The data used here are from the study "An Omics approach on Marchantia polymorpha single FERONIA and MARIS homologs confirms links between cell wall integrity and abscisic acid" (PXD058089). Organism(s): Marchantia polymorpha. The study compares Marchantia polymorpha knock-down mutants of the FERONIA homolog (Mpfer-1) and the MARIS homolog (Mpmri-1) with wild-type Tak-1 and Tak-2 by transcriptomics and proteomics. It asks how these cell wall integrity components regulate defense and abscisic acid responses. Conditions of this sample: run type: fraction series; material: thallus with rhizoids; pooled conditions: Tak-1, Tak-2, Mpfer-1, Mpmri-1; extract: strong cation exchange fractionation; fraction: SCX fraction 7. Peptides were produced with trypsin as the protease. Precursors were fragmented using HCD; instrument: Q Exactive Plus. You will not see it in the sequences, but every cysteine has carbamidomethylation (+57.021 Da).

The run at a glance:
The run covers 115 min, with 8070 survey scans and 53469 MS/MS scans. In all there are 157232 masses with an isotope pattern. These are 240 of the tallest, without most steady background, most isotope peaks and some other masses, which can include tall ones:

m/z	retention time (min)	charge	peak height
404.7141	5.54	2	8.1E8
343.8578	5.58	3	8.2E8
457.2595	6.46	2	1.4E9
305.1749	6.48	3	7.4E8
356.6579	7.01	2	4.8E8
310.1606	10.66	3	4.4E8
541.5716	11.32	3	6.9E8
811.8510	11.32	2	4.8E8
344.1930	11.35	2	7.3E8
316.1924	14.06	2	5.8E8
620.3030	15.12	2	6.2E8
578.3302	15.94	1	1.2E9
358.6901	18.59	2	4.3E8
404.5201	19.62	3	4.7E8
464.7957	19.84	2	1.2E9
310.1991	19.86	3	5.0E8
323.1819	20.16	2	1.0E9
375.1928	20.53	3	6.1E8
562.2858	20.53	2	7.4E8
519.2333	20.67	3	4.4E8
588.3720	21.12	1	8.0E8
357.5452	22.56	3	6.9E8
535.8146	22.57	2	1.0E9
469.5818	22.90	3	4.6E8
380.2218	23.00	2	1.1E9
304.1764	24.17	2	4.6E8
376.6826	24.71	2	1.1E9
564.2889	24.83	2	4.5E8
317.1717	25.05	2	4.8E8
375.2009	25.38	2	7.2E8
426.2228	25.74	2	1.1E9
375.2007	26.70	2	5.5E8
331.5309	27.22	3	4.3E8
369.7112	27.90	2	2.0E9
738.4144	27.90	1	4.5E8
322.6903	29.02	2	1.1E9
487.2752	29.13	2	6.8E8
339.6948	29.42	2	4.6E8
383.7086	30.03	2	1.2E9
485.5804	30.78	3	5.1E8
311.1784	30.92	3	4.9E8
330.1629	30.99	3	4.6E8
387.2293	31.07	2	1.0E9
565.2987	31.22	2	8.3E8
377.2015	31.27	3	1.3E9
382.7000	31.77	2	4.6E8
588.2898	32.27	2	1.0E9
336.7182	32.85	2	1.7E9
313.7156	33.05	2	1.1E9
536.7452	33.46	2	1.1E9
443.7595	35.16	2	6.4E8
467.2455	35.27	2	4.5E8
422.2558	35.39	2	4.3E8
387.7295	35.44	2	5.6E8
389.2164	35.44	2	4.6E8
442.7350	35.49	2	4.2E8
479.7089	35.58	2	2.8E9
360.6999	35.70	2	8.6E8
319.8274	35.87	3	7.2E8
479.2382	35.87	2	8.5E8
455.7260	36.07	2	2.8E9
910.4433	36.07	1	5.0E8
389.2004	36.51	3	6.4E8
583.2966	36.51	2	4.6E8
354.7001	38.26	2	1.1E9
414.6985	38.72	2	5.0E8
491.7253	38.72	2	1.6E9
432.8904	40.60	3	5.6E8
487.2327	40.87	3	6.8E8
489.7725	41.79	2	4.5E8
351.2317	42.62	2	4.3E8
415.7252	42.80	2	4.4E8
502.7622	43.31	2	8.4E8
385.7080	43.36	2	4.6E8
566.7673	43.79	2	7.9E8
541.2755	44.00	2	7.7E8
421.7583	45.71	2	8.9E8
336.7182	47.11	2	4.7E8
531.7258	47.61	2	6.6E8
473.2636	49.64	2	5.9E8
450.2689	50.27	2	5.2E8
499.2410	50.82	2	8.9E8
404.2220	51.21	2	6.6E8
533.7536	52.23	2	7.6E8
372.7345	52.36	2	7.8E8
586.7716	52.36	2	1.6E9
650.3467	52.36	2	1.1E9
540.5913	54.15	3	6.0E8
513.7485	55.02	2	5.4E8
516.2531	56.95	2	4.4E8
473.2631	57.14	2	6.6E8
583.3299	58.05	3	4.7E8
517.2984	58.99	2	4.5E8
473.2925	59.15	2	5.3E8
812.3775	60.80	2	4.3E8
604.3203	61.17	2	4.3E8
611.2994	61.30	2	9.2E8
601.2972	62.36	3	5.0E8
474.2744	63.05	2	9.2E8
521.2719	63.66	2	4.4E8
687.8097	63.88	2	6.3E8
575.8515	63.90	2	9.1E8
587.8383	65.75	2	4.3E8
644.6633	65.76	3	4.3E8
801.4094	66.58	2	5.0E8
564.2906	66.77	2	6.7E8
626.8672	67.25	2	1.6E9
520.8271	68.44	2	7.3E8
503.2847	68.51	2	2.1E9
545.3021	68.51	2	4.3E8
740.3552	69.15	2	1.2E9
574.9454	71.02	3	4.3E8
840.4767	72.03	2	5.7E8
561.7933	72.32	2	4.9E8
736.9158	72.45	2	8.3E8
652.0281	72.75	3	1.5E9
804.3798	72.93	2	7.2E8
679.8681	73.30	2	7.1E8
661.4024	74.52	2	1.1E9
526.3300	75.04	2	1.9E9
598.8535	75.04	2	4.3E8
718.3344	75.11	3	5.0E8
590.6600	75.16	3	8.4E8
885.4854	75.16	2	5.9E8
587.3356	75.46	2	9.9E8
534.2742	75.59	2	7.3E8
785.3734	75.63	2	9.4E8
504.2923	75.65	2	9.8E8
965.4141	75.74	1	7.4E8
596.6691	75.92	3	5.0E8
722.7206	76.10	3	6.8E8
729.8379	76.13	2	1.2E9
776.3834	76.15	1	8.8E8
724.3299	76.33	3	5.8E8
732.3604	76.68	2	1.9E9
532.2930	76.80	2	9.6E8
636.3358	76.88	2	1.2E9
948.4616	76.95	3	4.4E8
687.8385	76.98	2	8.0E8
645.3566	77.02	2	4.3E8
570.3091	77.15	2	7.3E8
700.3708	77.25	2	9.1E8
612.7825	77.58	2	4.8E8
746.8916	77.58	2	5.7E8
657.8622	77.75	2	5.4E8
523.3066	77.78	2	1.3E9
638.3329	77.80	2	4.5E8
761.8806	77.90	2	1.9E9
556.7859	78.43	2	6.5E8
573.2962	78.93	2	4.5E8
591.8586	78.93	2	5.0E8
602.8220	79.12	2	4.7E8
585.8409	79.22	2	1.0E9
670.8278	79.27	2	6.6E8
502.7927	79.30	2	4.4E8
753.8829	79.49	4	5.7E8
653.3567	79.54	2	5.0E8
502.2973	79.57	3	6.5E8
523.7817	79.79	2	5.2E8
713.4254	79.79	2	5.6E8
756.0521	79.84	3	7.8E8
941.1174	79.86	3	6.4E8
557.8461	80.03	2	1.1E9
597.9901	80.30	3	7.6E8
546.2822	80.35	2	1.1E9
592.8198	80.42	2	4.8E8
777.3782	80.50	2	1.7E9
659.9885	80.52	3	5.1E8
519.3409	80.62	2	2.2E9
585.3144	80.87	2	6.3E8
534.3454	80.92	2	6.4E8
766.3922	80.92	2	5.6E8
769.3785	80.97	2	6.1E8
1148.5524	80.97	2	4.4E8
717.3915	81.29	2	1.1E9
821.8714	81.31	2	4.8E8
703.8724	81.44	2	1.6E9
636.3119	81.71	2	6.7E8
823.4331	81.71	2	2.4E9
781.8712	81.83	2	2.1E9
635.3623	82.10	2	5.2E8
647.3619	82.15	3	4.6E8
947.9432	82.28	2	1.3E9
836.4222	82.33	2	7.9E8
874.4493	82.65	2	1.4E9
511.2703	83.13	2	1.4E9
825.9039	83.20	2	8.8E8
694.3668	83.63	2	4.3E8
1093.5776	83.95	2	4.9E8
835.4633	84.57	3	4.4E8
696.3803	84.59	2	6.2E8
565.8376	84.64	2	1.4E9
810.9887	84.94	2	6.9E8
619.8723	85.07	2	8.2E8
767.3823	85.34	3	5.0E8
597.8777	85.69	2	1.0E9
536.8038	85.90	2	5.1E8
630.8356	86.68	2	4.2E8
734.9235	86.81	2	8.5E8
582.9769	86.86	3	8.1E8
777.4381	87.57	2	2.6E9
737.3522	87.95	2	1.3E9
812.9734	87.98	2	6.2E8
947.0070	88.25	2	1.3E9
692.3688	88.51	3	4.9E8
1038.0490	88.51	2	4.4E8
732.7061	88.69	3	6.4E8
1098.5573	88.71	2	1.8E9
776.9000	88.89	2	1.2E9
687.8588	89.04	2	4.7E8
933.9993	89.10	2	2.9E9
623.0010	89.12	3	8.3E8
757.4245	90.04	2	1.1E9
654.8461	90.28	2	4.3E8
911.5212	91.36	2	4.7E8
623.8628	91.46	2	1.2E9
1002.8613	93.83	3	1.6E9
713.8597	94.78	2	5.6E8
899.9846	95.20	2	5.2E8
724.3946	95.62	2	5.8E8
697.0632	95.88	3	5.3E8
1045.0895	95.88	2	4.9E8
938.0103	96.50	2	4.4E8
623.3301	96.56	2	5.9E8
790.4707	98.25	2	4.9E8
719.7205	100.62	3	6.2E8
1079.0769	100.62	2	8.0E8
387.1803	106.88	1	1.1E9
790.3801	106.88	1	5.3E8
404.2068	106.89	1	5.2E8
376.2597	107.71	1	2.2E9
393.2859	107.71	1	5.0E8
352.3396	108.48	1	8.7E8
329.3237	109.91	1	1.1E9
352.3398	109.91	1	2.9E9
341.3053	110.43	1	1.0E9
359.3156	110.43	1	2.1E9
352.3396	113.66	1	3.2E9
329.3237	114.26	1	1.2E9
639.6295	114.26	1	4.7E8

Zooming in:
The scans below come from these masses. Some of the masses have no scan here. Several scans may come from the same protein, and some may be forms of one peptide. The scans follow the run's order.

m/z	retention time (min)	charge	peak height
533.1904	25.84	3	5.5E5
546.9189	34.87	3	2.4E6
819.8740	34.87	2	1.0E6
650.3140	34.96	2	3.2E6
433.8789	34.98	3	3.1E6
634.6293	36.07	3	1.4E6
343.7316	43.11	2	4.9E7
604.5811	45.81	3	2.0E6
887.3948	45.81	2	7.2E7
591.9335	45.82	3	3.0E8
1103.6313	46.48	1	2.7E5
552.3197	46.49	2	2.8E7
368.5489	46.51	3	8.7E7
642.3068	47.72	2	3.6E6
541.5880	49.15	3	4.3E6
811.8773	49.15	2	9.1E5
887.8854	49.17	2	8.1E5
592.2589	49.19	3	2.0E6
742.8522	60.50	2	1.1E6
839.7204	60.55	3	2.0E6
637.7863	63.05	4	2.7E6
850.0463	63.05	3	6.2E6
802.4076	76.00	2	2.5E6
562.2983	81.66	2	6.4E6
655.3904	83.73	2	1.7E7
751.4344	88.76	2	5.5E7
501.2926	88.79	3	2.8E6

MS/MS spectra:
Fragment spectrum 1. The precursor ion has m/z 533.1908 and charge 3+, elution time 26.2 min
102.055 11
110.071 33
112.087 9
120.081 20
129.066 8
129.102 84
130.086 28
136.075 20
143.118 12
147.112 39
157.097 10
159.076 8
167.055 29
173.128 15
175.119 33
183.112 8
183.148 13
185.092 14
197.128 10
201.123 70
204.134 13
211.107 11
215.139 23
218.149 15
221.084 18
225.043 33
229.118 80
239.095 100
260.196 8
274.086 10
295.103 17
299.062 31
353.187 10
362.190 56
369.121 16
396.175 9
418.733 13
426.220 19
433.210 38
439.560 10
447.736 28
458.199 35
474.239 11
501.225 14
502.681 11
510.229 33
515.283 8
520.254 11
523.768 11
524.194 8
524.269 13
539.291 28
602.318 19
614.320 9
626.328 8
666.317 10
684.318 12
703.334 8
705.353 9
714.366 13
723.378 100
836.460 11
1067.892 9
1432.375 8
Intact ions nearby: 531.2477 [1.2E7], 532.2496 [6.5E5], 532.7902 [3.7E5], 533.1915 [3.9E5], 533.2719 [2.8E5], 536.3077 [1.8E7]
Call: none found

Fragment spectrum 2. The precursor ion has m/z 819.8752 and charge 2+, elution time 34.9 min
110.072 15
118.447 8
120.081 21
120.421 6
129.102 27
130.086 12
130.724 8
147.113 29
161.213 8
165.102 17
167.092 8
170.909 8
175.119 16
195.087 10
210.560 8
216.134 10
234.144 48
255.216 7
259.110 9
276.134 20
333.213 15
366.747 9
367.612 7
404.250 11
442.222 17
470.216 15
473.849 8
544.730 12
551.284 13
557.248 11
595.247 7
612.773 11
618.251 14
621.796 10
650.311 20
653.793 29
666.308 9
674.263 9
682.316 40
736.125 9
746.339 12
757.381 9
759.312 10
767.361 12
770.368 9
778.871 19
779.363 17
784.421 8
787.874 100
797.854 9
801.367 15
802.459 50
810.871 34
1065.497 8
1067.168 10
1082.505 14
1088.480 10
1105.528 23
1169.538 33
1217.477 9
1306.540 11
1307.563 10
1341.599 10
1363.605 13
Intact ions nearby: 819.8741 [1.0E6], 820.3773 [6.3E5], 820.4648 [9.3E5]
Call: FQGHSDSITDM[Oxidation]AVSK, probability 0.99
Peak assignments: imm(H) 110.072, imm(F) 120.081, y1-H2O 129.102, y1-NH3 130.086, y1 147.113, int GH-CO 167.092, int GH 195.087, y2-H2O 216.134, y2 234.144, b2-NH3 259.110, b2 276.134, y3 333.213, y4 404.250, a4 442.222, b4 470.216, b10++ 544.730, y5 551.284, b5 557.248, b11++ 618.251, y13-CH4SO++ 650.311, y12++ 653.793, y6 666.308, y13++ 682.316, y14++ 746.339, b7 759.312, y7 767.361, precursor-CH4SO++ 787.874, precursor-H2O++ 810.871, y10 1082.505, b10 1088.480, y11-CH4SO 1105.528, y11 1169.538, b11-H2O 1217.477, b12 1306.540, b13-CH4SO 1341.599, y13 1363.605

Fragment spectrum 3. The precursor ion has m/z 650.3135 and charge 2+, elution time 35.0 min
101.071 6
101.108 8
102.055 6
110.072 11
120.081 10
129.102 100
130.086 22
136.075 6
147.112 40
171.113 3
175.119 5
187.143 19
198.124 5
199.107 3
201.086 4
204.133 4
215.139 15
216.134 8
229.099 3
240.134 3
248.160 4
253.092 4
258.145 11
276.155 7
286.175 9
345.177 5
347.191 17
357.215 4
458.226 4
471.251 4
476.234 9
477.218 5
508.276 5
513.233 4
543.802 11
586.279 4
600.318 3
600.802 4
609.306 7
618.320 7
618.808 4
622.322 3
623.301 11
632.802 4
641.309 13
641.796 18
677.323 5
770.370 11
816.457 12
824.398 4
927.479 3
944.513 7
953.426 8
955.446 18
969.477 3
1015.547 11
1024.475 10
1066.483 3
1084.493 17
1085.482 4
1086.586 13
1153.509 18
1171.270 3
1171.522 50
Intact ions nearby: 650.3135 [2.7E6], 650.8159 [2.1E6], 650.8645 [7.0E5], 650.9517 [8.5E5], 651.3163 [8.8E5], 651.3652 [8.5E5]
Call: KSEGQFFEAEK, probability 0.99
Peak assignments: imm(Q) 101.071, a1 101.108, imm(E) 102.055, imm(F) 120.081, y1-H2O 129.102, y1-NH3 130.086, y1 147.112, b2-H2O 198.124, b2-NH3 199.107, int EA 201.086, b2 216.134, y2-H2O 258.145, y2 276.155, b3 345.177, y3 347.191, y4-H2O 458.226, y4 476.234, b8++ 477.218, b5-NH3 513.233, y5 623.301, precursor-H2O++ 641.309, precursor-NH3++ 641.796, b6 677.323, y6 770.370, b7 824.398, b8 953.426, y8 955.446, b9 1024.475, y9-H2O 1066.483, y9 1084.493, b10 1153.509, y10 1171.522

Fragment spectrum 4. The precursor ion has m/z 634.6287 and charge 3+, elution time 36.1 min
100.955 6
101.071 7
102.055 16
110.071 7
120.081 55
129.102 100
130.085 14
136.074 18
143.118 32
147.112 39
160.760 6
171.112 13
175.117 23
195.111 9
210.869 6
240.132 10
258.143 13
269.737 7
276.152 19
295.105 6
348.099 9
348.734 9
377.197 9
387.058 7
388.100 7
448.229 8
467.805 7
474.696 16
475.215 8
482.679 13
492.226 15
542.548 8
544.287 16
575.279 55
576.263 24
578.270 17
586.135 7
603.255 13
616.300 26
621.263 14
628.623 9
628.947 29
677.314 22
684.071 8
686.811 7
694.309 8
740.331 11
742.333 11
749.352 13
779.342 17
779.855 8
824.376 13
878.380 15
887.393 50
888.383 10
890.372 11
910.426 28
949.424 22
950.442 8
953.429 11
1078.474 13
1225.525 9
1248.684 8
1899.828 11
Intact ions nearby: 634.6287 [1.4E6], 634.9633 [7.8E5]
Against scan 3, this peptide measures about 602.25 Da heavier. Shared peaks include that scan's b6, b8, y1 and y2. Moved by the same mass: scan 3's y3 to 949.424 (y8 here), y4 to 1078.474 (y9 here).
Call: KSEGQFFEAEKESEEK, probability 0.99
Peak assignments: imm(Q) 101.071, imm(E) 102.055, imm(F) 120.081, y1-H2O 129.102, y1-NH3 130.085, y1 147.112, y2-H2O 258.143, y2 276.152, y8++ 475.215, y4 492.226, y5-H2O 603.255, y5 621.263, precursor-H2O+++ 628.623, precursor-NH3+++ 628.947, b6 677.314, y11++ 686.811, b13-H2O++ 740.331, y12-NH3++ 742.333, b13++ 749.352, y13++ 779.342, b7 824.376, b15++ 878.380, y15++ 887.393, y8 949.424, b8 953.429, y9 1078.474, y10 1225.525

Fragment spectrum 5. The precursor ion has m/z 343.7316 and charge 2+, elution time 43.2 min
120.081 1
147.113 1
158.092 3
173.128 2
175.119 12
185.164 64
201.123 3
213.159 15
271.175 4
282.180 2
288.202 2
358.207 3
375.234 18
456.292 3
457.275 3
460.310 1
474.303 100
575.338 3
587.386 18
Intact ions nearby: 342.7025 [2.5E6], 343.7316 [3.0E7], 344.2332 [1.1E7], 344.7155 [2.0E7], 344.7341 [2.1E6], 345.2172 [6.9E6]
Call: unknown

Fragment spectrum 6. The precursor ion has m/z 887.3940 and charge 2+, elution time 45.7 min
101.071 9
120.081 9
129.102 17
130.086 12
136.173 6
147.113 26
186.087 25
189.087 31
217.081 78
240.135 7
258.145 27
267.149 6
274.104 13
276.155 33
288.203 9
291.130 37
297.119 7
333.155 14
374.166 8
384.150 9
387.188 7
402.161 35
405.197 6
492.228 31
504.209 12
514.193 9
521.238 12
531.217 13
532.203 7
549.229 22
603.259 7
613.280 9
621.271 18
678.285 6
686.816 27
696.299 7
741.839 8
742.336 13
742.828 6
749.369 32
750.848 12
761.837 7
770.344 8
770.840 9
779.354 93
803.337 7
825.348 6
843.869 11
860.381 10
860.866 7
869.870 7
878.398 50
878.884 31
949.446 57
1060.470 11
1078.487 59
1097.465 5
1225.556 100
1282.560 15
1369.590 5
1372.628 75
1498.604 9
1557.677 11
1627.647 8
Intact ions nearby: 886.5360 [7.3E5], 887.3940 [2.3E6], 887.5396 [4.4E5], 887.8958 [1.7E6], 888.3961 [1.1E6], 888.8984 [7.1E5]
Against scan 4, this peptide measures about 128.09 Da lighter. Shared peaks include scan 4's y1, y2, y4, y5, y8, y9, y11++ and y13++. Shifted by that mass: scan 4's b6 to 549.229 (b5 here), b7 to 696.299 (b6 here), b8 to 825.348 (b7 here).
Call: SEGQFFEAEKESEEK, probability 0.99
Peak assignments: imm(Q) 101.071, imm(F) 120.081, y1-H2O 129.102, y1-NH3 130.086, y1 147.113, int GQ 186.087, a2 189.087, b2 217.081, y2-H2O 258.145, b3 274.104, y2 276.155, int GQF 333.155, a4 374.166, b4-H2O 384.150, y3-H2O 387.188, b4 402.161, y3 405.197, y4 492.228, a5 521.238, b5-H2O 531.217, b5-NH3 532.203, b5 549.229, y5-H2O 603.259, y10++ 613.280, y5 621.271, b6-H2O 678.285, y11++ 686.816, b6 696.299, y12-H2O++ 741.839, y12-NH3++ 742.336, y6 749.369, y12++ 750.848, y13-H2O++ 770.344, y13-NH3++ 770.840, y13++ 779.354, b7 825.348, y14++ 843.869, y7 878.398, precursor-NH3++ 878.884, y8 949.446, y9-H2O 1060.470, y9 1078.487, y10 1225.556, b11 1282.560, b12 1369.590, y11 1372.628

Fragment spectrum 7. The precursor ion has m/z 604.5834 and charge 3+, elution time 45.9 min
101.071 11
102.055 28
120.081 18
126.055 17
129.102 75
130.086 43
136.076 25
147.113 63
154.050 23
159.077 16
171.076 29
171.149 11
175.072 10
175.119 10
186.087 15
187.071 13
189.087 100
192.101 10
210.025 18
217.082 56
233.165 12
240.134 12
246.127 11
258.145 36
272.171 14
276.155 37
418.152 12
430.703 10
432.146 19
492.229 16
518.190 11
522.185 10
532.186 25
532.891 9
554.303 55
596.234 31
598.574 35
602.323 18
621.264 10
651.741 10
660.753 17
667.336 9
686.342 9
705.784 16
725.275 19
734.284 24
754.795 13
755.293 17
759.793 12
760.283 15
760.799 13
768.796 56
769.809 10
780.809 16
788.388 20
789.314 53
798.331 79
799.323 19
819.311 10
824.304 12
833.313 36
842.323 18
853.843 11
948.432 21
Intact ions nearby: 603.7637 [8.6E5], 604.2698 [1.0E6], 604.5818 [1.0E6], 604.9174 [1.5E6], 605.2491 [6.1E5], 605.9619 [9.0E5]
Call: SEGQFFEAEKESEEK with a potassium ion in place of a proton (+37.956 Da); the site is not settled, probability 0.40; something else, probability 0.60
Peak assignments: imm(Q) 101.071, imm(E) 102.055, imm(F) 120.081, y1-H2O 129.102, y1-NH3 130.086, y1 147.113, int EG-CO 159.077, int GQ 186.087, int EG 187.071, a2 189.087, b2 217.082, y2-H2O 258.145, y2 276.155, y7-H2O++ 430.703, y4 492.229, b10++ 596.234, precursor-H2O+++ 598.574, y5 621.264, b11-H2O++ 651.741, b11++ 660.753, y11++ 705.784, b13-H2O++ 759.793, b13-NH3++ 760.283, b13++ 768.796, y12++ 769.809, y13-H2O++ 789.314, y13++ 798.331, b14-H2O++ 824.304, b14++ 833.313, y14-H2O++ 853.843

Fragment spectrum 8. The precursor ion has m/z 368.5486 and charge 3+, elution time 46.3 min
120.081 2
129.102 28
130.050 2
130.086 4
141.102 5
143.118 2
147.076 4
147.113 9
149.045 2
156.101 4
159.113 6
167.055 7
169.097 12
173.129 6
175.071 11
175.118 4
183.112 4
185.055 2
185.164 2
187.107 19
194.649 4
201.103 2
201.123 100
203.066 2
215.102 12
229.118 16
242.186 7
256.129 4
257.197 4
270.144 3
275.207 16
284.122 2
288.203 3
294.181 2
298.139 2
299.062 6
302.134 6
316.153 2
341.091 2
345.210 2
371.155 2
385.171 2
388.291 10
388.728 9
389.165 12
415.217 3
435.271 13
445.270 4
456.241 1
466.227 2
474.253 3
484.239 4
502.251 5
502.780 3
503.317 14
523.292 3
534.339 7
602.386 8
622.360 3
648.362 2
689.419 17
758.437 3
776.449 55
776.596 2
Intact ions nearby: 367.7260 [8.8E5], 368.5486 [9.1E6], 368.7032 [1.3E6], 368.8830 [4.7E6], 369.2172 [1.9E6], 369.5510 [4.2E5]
Call: VDISSVDLKK, probability 0.99
Peak assignments: y1-H2O 129.102, y1-NH3 130.086, y1 147.113, a2 187.107, y3++ 194.649, b2 215.102, y2-H2O 257.197, y2 275.207, int SVD-H2O 284.122, int SVD 302.134, y6++ 345.210, y3 388.291, y7++ 388.728, int SSVD 389.165, b4 415.217, y8++ 445.270, a5 474.253, b5-H2O 484.239, b5 502.251, y9++ 502.780, y4 503.317, y5 602.386, y6 689.419, y7-H2O 758.437, y7 776.449

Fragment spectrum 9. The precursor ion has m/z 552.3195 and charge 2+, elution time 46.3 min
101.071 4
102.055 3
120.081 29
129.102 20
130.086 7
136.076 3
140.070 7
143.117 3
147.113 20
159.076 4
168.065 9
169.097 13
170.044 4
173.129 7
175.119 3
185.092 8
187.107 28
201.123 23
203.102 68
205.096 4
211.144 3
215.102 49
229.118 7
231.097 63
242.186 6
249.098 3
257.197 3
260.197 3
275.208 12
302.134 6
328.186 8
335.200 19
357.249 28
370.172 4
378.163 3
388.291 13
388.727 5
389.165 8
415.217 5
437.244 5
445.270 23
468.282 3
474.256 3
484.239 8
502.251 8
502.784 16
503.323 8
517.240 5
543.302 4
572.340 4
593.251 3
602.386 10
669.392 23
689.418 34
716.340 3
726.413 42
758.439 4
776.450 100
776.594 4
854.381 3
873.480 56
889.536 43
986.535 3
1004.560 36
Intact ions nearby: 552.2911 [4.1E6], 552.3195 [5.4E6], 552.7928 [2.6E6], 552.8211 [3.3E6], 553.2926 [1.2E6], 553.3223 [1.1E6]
Same neutral mass as scan 8, at another charge and at about the same time. Recurring here: that scan's y3, y4, y5, y6, y7, y7++, y8++ and y9++.
Call: VDISSVDLKK, probability 0.99
Peak assignments: y1-H2O 129.102, y1-NH3 130.086, y1 147.113, int IS-CO 173.129, a2 187.107, int IS 201.123, b2 215.102, int DI 229.118, int LK 242.186, y2-H2O 257.197, y2 275.208, int SVD 302.134, b3 328.186, y3 388.291, y7++ 388.727, int SSVD 389.165, b4 415.217, y8++ 445.270, a5 474.256, b5-H2O 484.239, b5 502.251, y9++ 502.784, y4 503.323, y5 602.386, y6 689.418, b7 716.340, y7-H2O 758.439, y7 776.450, y8 889.536, y9 1004.560
Probably mixed in: TEFGPSQPLK/2 at m/z 552.29, with b2 231.097, y2 260.197, y3 357.249, b3 378.163, y5 572.340, y6 669.392, y7 726.413, y8 873.480

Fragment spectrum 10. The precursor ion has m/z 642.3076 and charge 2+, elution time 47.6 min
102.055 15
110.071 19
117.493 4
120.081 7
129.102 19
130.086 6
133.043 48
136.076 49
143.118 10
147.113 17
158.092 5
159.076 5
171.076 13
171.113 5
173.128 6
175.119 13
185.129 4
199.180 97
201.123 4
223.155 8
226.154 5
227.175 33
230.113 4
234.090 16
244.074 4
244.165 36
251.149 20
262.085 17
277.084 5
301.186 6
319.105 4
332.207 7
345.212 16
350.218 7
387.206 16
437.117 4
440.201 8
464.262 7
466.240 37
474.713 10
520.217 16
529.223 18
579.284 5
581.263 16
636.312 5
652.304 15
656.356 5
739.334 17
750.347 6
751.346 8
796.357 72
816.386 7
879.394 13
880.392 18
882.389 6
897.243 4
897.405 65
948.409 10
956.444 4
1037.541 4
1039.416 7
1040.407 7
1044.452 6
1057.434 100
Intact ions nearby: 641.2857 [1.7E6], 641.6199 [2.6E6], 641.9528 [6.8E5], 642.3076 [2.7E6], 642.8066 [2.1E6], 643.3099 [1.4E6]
Call: LICTGSADGSFR, probability 0.99
Peak assignments: imm(F) 120.081, imm(C(cam)) 133.043, y1-NH3 158.092, int TG 159.076, y1 175.119, a2 199.180, b2 227.175, int CT-CO 234.090, int CT-H2O 244.074, int CT 262.085, int CTG 319.105, b3 387.206, y9-H2O++ 440.201, y4 466.240, y10-H2O++ 520.217, y10++ 529.223, y5 581.263, y6 652.304, y7 739.334, y8 796.357, y9-H2O 879.394, y9 897.405, y10-H2O 1039.416, y10-NH3 1040.407, y10 1057.434

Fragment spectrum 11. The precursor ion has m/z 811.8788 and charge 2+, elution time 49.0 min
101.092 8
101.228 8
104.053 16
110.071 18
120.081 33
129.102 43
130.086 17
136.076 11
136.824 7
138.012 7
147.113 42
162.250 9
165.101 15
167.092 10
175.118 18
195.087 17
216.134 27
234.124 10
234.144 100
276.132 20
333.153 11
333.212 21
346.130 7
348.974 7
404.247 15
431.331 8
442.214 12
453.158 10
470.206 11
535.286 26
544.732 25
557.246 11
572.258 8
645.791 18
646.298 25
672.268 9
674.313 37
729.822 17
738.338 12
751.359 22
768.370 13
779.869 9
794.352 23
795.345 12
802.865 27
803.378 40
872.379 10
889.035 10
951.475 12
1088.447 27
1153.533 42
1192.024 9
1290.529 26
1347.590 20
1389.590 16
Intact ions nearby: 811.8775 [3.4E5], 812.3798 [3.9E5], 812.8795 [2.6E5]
Compared with scan 2, the neutral mass is about 15.99 Da lighter. Shared peaks include that scan's b2, b4, b5, b10++, y1, y2, y3 and y4. Moved by the same mass, divided by the ion's charge: that scan's b12 to 1290.529, y5 to 535.286, y7 to 751.359, y11 to 1153.533, y12++ to 645.791.
Call: FQGHSDSITDMAVSK, probability 0.99
Peak assignments: imm(M) 104.053, imm(H) 110.071, imm(F) 120.081, y1-H2O 129.102, y1-NH3 130.086, y1 147.113, int GH-CO 167.092, int GH 195.087, y2-H2O 216.134, y2 234.144, b2 276.132, b3 333.153, y3 333.212, y4 404.247, a4 442.214, b4 470.206, y5 535.286, b10++ 544.732, b5 557.246, y12++ 645.791, y12++ 13C 646.298, b6 672.268, y13++ 674.313, b14-H2O++ 729.822, y14++ 738.338, y7 751.359, precursor-H2O++ 802.865, b8 872.379, y9 951.475, b10 1088.447, y11 1153.533, b12 1290.529, b13 1389.590

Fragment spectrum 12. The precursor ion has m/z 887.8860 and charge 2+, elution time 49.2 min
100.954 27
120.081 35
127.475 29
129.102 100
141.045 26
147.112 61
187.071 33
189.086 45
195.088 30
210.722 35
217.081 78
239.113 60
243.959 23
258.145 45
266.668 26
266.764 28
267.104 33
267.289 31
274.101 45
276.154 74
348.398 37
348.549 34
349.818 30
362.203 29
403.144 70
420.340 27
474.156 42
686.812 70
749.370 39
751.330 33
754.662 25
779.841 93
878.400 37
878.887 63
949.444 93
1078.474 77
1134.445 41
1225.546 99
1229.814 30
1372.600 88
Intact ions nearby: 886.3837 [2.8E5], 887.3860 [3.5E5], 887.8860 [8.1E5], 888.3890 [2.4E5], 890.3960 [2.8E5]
Relative to scan 6, the neutral mass is about 0.98 Da heavier. Shared peaks include scan 6's y2, y6, y7, y8, y9, y10, y11 and y11++. Moved by the same mass, divided by the ion's charge: scan 6's b4 to 403.144, y12++ to 751.330, y13++ to 779.841.
Call: SEGQ[Deamidated]FFEAEKESEEK, probability 0.99
Peak assignments: imm(F) 120.081, y1-H2O 129.102, y1 147.112, int EG 187.071, a2 189.086, b2 217.081, y2-H2O 258.145, b3 274.101, y2 276.154, b4 403.144, y11++ 686.812, y6 749.370, y12++ 751.330, y13++ 779.841, y7 878.400, precursor-H2O++ 878.887, y8 949.444, y9 1078.474, y10 1225.546, y11 1372.600

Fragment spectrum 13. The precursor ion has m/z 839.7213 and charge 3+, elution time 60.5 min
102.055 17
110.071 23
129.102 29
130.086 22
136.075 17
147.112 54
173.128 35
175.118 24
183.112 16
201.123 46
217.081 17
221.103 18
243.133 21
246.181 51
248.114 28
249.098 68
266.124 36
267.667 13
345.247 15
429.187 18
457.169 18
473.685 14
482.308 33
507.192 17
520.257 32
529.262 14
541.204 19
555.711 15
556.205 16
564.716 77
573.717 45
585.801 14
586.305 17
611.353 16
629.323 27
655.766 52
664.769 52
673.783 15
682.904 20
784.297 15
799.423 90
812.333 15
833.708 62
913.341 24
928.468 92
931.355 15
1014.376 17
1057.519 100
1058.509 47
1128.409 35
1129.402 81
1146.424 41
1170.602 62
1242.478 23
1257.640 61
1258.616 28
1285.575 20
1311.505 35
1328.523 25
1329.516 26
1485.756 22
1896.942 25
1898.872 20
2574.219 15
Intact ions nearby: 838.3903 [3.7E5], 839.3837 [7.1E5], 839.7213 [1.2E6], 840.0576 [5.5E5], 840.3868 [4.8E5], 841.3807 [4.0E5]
Call: QHYEENETDLSLEESTEHVVK at M+1, probability 0.99
Peak assignments: imm(E) 102.055, imm(H) 110.071, y1-H2O 129.102, y1-NH3 130.086, imm(Y) 136.075, y1 147.112, y3++ 173.128, int LS-H2O 183.112, int LS 201.123, int TD 217.081, int LE 243.133, y2 246.181, b2-H2O 248.114, b2-NH3 249.098, b2 266.124, y3 345.247, b3 429.187, b7-NH3++ 457.169, y4 482.308, b8-H2O++ 507.192, y9-H2O++ 520.257, y9++ 529.262, b4-NH3 541.204, b9-H2O++ 564.716, b9++ 573.717, y10++ 585.801, y10++ 13C 586.305, y5 611.353, y11++ 629.323, b11-H2O++ 664.769, b11++ 673.783, b6-NH3 784.297, y7 799.423, precursor-NH3+++ 833.708, b7-NH3 913.341, y8 928.468, b8-NH3 1014.376, y9 1057.519, b9-H2O 1128.409, b9-NH3 1129.402, b9 1146.424, y10 1170.602, b10-NH3 1242.478, y11 1257.640, b11-H2O 1328.523, b11-NH3 1329.516, y13 1485.756

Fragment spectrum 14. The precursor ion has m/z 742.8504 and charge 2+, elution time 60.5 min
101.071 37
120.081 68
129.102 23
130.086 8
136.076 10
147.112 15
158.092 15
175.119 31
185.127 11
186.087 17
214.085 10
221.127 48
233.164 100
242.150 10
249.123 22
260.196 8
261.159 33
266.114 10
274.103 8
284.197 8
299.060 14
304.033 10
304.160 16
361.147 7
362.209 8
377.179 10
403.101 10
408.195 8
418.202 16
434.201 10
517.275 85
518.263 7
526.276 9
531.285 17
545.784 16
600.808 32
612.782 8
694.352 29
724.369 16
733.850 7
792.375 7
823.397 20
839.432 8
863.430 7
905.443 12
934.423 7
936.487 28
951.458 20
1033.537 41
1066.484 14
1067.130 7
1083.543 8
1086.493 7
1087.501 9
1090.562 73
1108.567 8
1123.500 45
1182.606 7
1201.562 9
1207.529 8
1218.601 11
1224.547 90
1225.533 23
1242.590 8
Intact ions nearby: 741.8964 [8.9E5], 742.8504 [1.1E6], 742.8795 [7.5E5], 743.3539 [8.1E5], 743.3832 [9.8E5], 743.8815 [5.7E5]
Call: FITGDQEYINER, probability 0.90
Peak assignments: imm(Q) 101.071, imm(F) 120.081, imm(Y) 136.076, y1-NH3 158.092, y1 175.119, a2 233.164, b2 261.159, int TGD 274.103, y2 304.160, b3 362.209, y3 418.202, y4 531.285, y10++ 612.782, y5 694.352, precursor-H2O++ 733.850, y6 823.397, y7-NH3 934.423, y7 951.458, y8 1066.484, y9 1123.500, y10-NH3 1207.529, y10 1224.547

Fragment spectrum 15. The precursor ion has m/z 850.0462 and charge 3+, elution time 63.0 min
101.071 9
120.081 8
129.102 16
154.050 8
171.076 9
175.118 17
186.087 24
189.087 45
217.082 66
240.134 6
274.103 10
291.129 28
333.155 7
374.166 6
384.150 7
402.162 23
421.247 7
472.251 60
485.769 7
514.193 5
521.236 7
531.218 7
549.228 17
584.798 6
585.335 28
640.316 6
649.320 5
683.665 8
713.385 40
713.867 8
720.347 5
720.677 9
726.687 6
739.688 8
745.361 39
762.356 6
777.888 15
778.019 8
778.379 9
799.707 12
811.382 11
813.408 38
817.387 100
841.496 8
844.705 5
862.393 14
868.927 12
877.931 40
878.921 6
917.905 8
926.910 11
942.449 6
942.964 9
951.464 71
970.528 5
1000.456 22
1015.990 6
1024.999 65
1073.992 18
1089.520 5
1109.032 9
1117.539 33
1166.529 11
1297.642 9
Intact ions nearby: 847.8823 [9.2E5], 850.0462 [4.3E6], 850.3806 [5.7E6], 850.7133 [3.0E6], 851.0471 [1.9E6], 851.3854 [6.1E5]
Compared with scan 6, this peptide measures about 774.34 Da heavier. Shared peaks include scan 6's b2, b3, b4 and b5. Moved by the same mass, divided by the ion's charge: that scan's y10++ to 1000.456 (y16++ here), y11++ to 1073.992 (y17++ here), y13++ to 1166.529 (y19++ here).
Call: SEGQFFEAEKES[Phospho]EEKQLPAER, probability 0.98
Peak assignments: imm(Q) 101.071, imm(F) 120.081, y1 175.118, int GQ 186.087, a2 189.087, b2 217.082, b3 274.103, int GQF 333.155, a4 374.166, b4-H2O 384.150, b4 402.162, y7++ 421.247, y4 472.251, y8++ 485.769, a5 521.236, b5-H2O 531.218, b5 549.228, y10-H3PO4++ 584.798, y5 585.335, y11-H3PO4++ 649.320, y6 713.385, y12++ 762.356, y13-H3PO4++ 777.888, y19+++ 778.019, y14-H3PO4++ 813.408, precursor-H3PO4+++ 817.387, y7 841.496, y14++ 862.393, y15-H3PO4++ 877.931, y15-H2O++ 917.905, y15++ 926.910, y16-H3PO4++ 951.464, y8 970.528, y16++ 1000.456, y17-H3PO4++ 1024.999, y17++ 1073.992, y19-H3PO4++ 1117.539, y19++ 1166.529, y11-H3PO4 1297.642

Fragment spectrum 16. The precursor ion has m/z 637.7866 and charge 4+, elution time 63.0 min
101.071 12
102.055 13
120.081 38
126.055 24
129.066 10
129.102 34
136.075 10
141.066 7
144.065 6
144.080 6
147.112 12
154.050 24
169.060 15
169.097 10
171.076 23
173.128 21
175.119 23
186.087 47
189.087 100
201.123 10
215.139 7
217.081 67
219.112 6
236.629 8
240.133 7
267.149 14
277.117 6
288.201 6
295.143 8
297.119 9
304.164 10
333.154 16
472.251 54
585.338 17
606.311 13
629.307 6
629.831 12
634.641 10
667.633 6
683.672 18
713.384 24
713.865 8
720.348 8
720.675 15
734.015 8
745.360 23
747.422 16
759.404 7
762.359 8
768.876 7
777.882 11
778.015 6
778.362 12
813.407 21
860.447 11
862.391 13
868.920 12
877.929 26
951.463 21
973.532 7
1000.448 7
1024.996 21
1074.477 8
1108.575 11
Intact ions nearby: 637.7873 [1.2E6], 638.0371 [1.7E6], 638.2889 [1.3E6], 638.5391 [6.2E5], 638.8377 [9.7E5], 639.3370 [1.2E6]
The same neutral mass as scan 15, at another charge and at about the same time. The peaks in common include scan 15's y1, y4, y5, y6, y12++, y14++, y16++ and y19+++.
Call: SEGQFFEAEKES[Phospho]EEKQLPAER, probability 0.90
Peak assignments: imm(Q) 101.071, imm(E) 102.055, imm(F) 120.081, int PA 169.097, y1 175.119, int GQ 186.087, a2 189.087, b2 217.081, y4++ 236.629, int FF-CO 267.149, int FE 277.117, int FF 295.143, y2 304.164, int GQF 333.154, y4 472.251, y5 585.338, y6 713.384, y12++ 762.359, y13-H3PO4++ 777.882, y19+++ 778.015, y14-H3PO4++ 813.407, y14++ 862.391, y15-H3PO4++ 877.929, y16-H3PO4++ 951.463, y16++ 1000.448, y17-H3PO4++ 1024.996

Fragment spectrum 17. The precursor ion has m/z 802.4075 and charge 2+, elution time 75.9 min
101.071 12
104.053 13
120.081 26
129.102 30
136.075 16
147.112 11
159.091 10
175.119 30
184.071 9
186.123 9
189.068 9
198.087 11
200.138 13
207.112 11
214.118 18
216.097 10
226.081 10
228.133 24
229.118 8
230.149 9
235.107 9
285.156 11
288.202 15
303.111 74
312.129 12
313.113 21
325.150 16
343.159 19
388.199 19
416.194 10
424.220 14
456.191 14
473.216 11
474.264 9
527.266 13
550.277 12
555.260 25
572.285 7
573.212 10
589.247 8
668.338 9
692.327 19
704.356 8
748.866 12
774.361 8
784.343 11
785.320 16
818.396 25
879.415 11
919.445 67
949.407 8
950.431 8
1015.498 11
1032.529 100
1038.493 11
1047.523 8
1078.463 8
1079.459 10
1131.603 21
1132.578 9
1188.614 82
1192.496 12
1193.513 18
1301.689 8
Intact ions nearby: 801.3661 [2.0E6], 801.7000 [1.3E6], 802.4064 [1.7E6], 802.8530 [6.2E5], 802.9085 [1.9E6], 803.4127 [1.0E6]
Call: MGNLGVLTNTEGEIR, probability 0.99
Peak assignments: imm(M) 104.053, y1 175.119, b2 189.068, int TN-H2O 198.087, int NL-CO 200.138, int TN 216.097, int NL 228.133, int GNL 285.156, y2 288.202, b3 303.111, a4 388.199, b4 416.194, b5-NH3 456.191, b5 473.216, y4 474.264, b6-NH3 555.260, b6 572.285, b7-NH3 668.338, y6 704.356, y7 818.396, y8 919.445, y9-NH3 1015.498, y9 1032.529, y10 1131.603, y11 1188.614, y12 1301.689

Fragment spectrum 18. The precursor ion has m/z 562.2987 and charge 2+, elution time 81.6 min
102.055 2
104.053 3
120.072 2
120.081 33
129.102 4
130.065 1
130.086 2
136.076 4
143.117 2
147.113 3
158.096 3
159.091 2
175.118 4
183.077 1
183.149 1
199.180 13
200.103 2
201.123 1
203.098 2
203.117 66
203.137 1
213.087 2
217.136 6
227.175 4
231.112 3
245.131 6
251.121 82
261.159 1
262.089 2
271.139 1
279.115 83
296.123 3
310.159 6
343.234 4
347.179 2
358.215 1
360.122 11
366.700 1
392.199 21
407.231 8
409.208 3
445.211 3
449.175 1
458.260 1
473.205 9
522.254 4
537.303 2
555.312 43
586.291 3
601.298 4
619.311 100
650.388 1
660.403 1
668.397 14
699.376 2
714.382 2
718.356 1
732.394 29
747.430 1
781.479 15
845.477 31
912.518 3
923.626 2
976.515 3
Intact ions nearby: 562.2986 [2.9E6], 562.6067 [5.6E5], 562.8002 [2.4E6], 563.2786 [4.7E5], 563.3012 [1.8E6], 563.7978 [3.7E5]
Call: FMIIPDM[Oxidation]LK, probability 0.99
Peak assignments: imm(M) 104.053, imm(F) 120.081, y1-H2O 129.102, y1-NH3 130.086, y1 147.113, int II-CO 199.180, int PD 213.087, int MI-CO 217.136, int II 227.175, int MI 245.131, a2 251.121, b2 279.115, y5++ 310.159, y3-CH4SO 343.234, int MII 358.215, int PDM[Oxidation] 360.122, y6++ 366.700, b3 392.199, y3 407.231, y4-CH4SO 458.260, int IPDM[Oxidation] 473.205, y4 522.254, y5-CH4SO 555.312, y5-H2O 601.298, y5 619.311, y6-CH4SO 668.397, y6-H2O 714.382, y6 732.394, y7-CH4SO 781.479, y7 845.477, y8-CH4SO 912.518, y8 976.515

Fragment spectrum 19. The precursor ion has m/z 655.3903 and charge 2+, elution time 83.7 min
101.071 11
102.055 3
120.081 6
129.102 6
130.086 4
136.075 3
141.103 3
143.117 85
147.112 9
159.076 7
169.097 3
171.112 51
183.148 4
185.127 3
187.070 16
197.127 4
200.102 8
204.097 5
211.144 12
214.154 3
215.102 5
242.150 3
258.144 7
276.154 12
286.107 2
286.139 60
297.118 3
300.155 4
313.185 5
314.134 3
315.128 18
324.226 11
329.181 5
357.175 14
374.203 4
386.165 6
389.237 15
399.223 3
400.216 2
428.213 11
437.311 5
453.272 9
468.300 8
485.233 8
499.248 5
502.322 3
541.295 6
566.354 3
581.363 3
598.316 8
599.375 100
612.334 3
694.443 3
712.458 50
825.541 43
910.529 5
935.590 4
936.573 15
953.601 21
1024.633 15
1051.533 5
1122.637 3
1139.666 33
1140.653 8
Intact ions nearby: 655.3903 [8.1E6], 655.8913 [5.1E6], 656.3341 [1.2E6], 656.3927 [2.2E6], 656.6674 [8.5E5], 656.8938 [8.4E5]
Call: AVDAQLLPLIEK, probability 0.99
Peak assignments: imm(Q) 101.071, imm(E) 102.055, y1-H2O 129.102, y1-NH3 130.086, a2 143.117, y1 147.112, int DA-CO 159.076, b2 171.112, int LP-CO 183.148, int DA 187.070, int AQ 200.102, int LP 211.144, int QL-CO 214.154, int VD 215.102, int QL 242.150, a3 258.144, y2 276.154, b3 286.139, int AQL 313.185, int DAQ 315.128, int LLP 324.226, a4 329.181, b4 357.175, y3 389.237, int DAQL 428.213, int LLPL 437.311, int PLIE 453.272, y8-H2O++ 468.300, b5 485.233, y4 502.322, y5-H2O 581.363, b6 598.316, y5 599.375, y6-H2O 694.443, y6 712.458, y7 825.541, y8-H2O 935.590, y8-NH3 936.573, y8 953.601, y9 1024.633, y10-NH3 1122.637, y10 1139.666

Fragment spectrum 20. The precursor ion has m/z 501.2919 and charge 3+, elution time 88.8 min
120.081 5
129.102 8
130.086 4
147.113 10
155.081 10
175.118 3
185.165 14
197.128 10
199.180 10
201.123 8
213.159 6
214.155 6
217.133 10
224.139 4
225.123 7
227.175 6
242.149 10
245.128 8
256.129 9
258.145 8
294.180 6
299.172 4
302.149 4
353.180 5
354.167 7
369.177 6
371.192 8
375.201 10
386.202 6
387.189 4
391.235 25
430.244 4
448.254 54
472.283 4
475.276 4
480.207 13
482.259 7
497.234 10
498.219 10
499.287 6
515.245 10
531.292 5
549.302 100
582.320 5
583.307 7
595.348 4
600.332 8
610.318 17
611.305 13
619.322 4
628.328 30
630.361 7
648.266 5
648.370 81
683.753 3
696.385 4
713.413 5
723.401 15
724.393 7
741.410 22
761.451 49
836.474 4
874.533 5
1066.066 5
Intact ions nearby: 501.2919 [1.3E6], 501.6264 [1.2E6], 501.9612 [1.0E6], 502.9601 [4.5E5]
Call: QLESGLLLVTGPFK, probability 0.99
Peak assignments: imm(F) 120.081, y1-H2O 129.102, y1-NH3 130.086, y1 147.113, int GP 155.081, int LV-CO 185.165, int LL-CO 199.180, int VT 201.123, int LV 213.159, a2 214.155, int PF-CO 217.133, b2-H2O 224.139, b2-NH3 225.123, int LL 227.175, b2 242.149, int PF 245.128, int TGP 256.129, int SGL 258.145, y2 294.180, int GPF 302.149, b3-H2O 353.180, b3-NH3 354.167, b3 371.192, int LESG 387.189, y3 391.235, y4-H2O 430.244, y4 448.254, b5-H2O 497.234, b5-NH3 498.219, b5 515.245, y5-H2O 531.292, y5 549.302, a6 600.332, b6-H2O 610.318, b6-NH3 611.305, b6 628.328, y6-H2O 630.361, y6 648.370, a7 713.413, b7-H2O 723.401, b7 741.410, y7 761.451, y8 874.533

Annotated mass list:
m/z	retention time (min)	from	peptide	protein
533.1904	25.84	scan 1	unassigned	-
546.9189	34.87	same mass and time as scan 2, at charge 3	FQGHSDSITDM[Oxidation]AVSK	Uncharacterized protein (A0A176VW97)
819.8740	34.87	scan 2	FQGHSDSITDM[Oxidation]AVSK	Uncharacterized protein (A0A176VW97)
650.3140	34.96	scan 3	KSEGQFFEAEK	Large ribosomal subunit protein uL6 N-terminal domain-containing protein (A0A176WI35)
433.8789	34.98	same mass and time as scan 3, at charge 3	KSEGQFFEAEK	Large ribosomal subunit protein uL6 N-terminal domain-containing protein (A0A176WI35)
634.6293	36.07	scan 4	KSEGQFFEAEKESEEK	Large ribosomal subunit protein uL6 N-terminal domain-containing protein (A0A176WI35)
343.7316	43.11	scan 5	unassigned	-
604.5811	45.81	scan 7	SEGQFFEAEKESEEK with a potassium ion in place of a proton (+37.956 Da); the site is not settled (only a guess)	Large ribosomal subunit protein uL6 N-terminal domain-containing protein (A0A176WI35), if the peptide is right
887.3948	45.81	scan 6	SEGQFFEAEKESEEK	Large ribosomal subunit protein uL6 N-terminal domain-containing protein (A0A176WI35)
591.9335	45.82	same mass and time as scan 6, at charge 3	SEGQFFEAEKESEEK	Large ribosomal subunit protein uL6 N-terminal domain-containing protein (A0A176WI35)
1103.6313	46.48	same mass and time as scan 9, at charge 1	VDISSVDLKK	Large ribosomal subunit protein uL6 N-terminal domain-containing protein (A0A176WI35)
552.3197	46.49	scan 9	VDISSVDLKK	Large ribosomal subunit protein uL6 N-terminal domain-containing protein (A0A176WI35)
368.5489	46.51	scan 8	VDISSVDLKK	Large ribosomal subunit protein uL6 N-terminal domain-containing protein (A0A176WI35)
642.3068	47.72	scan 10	LICTGSADGSFR	Uncharacterized protein (A0A176VW97)
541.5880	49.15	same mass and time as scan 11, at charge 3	FQGHSDSITDMAVSK	Uncharacterized protein (A0A176VW97)
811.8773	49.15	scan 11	FQGHSDSITDMAVSK	Uncharacterized protein (A0A176VW97)
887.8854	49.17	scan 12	SEGQ[Deamidated]FFEAEKESEEK	Large ribosomal subunit protein uL6 N-terminal domain-containing protein (A0A176WI35)
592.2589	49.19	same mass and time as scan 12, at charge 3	SEGQ[Deamidated]FFEAEKESEEK	Large ribosomal subunit protein uL6 N-terminal domain-containing protein (A0A176WI35)
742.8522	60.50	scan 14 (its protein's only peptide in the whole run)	FITGDQEYINER	KNTC1 first ARM-repeats domain-containing protein (A0A176VC43) (rests on one peptide)
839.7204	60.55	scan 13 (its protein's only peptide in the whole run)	QHYEENETDLSLEESTEHVVK at M+1	KNTC1 first ARM-repeats domain-containing protein (A0A176VC43) (rests on one peptide)
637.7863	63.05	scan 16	SEGQFFEAEKES[Phospho]EEKQLPAER	Large ribosomal subunit protein uL6 N-terminal domain-containing protein (A0A176WI35)
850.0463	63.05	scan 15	SEGQFFEAEKES[Phospho]EEKQLPAER	Large ribosomal subunit protein uL6 N-terminal domain-containing protein (A0A176WI35)
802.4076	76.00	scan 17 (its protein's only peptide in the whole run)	MGNLGVLTNTEGEIR	Peroxidase (A0AAF6BFQ7) (rests on one peptide)
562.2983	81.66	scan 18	FMIIPDM[Oxidation]LK	Small nuclear ribonucleoprotein Sm D3 (A0A176VBY3)
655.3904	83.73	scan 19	AVDAQLLPLIEK	Large ribosomal subunit protein uL6 N-terminal domain-containing protein (A0A176WI35)
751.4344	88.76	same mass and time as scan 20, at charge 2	QLESGLLLVTGPFK	Large ribosomal subunit protein uL6 N-terminal domain-containing protein (A0A176WI35)
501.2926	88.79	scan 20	QLESGLLLVTGPFK	Large ribosomal subunit protein uL6 N-terminal domain-containing protein (A0A176WI35)

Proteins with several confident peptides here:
- Scans 2, 10 and 11: 2 peptides of Uncharacterized protein (AXG93_1163s1140, A0A176VW97). These scans cover residues 210-221 and 363-377 of its 398 residues.
- Scans 3, 4, 6, 8, 9, 12, 15, 16, 19 and 20: 7 peptides of Large ribosomal subunit protein uL6 N-terminal domain-containing protein (AXG93_4421s1160, A0A176WI35). These scans cover residues 112-125, 146-155, 170-191 and 197-208 of its 233 residues. Scan 7 may belong here too.
- Scans 13 and 14: 2 peptides of KNTC1 first ARM-repeats domain-containing protein (AXG93_163s1080, A0A176VC43). These scans cover residues 237-257 and 1150-1161 of its 1765 residues.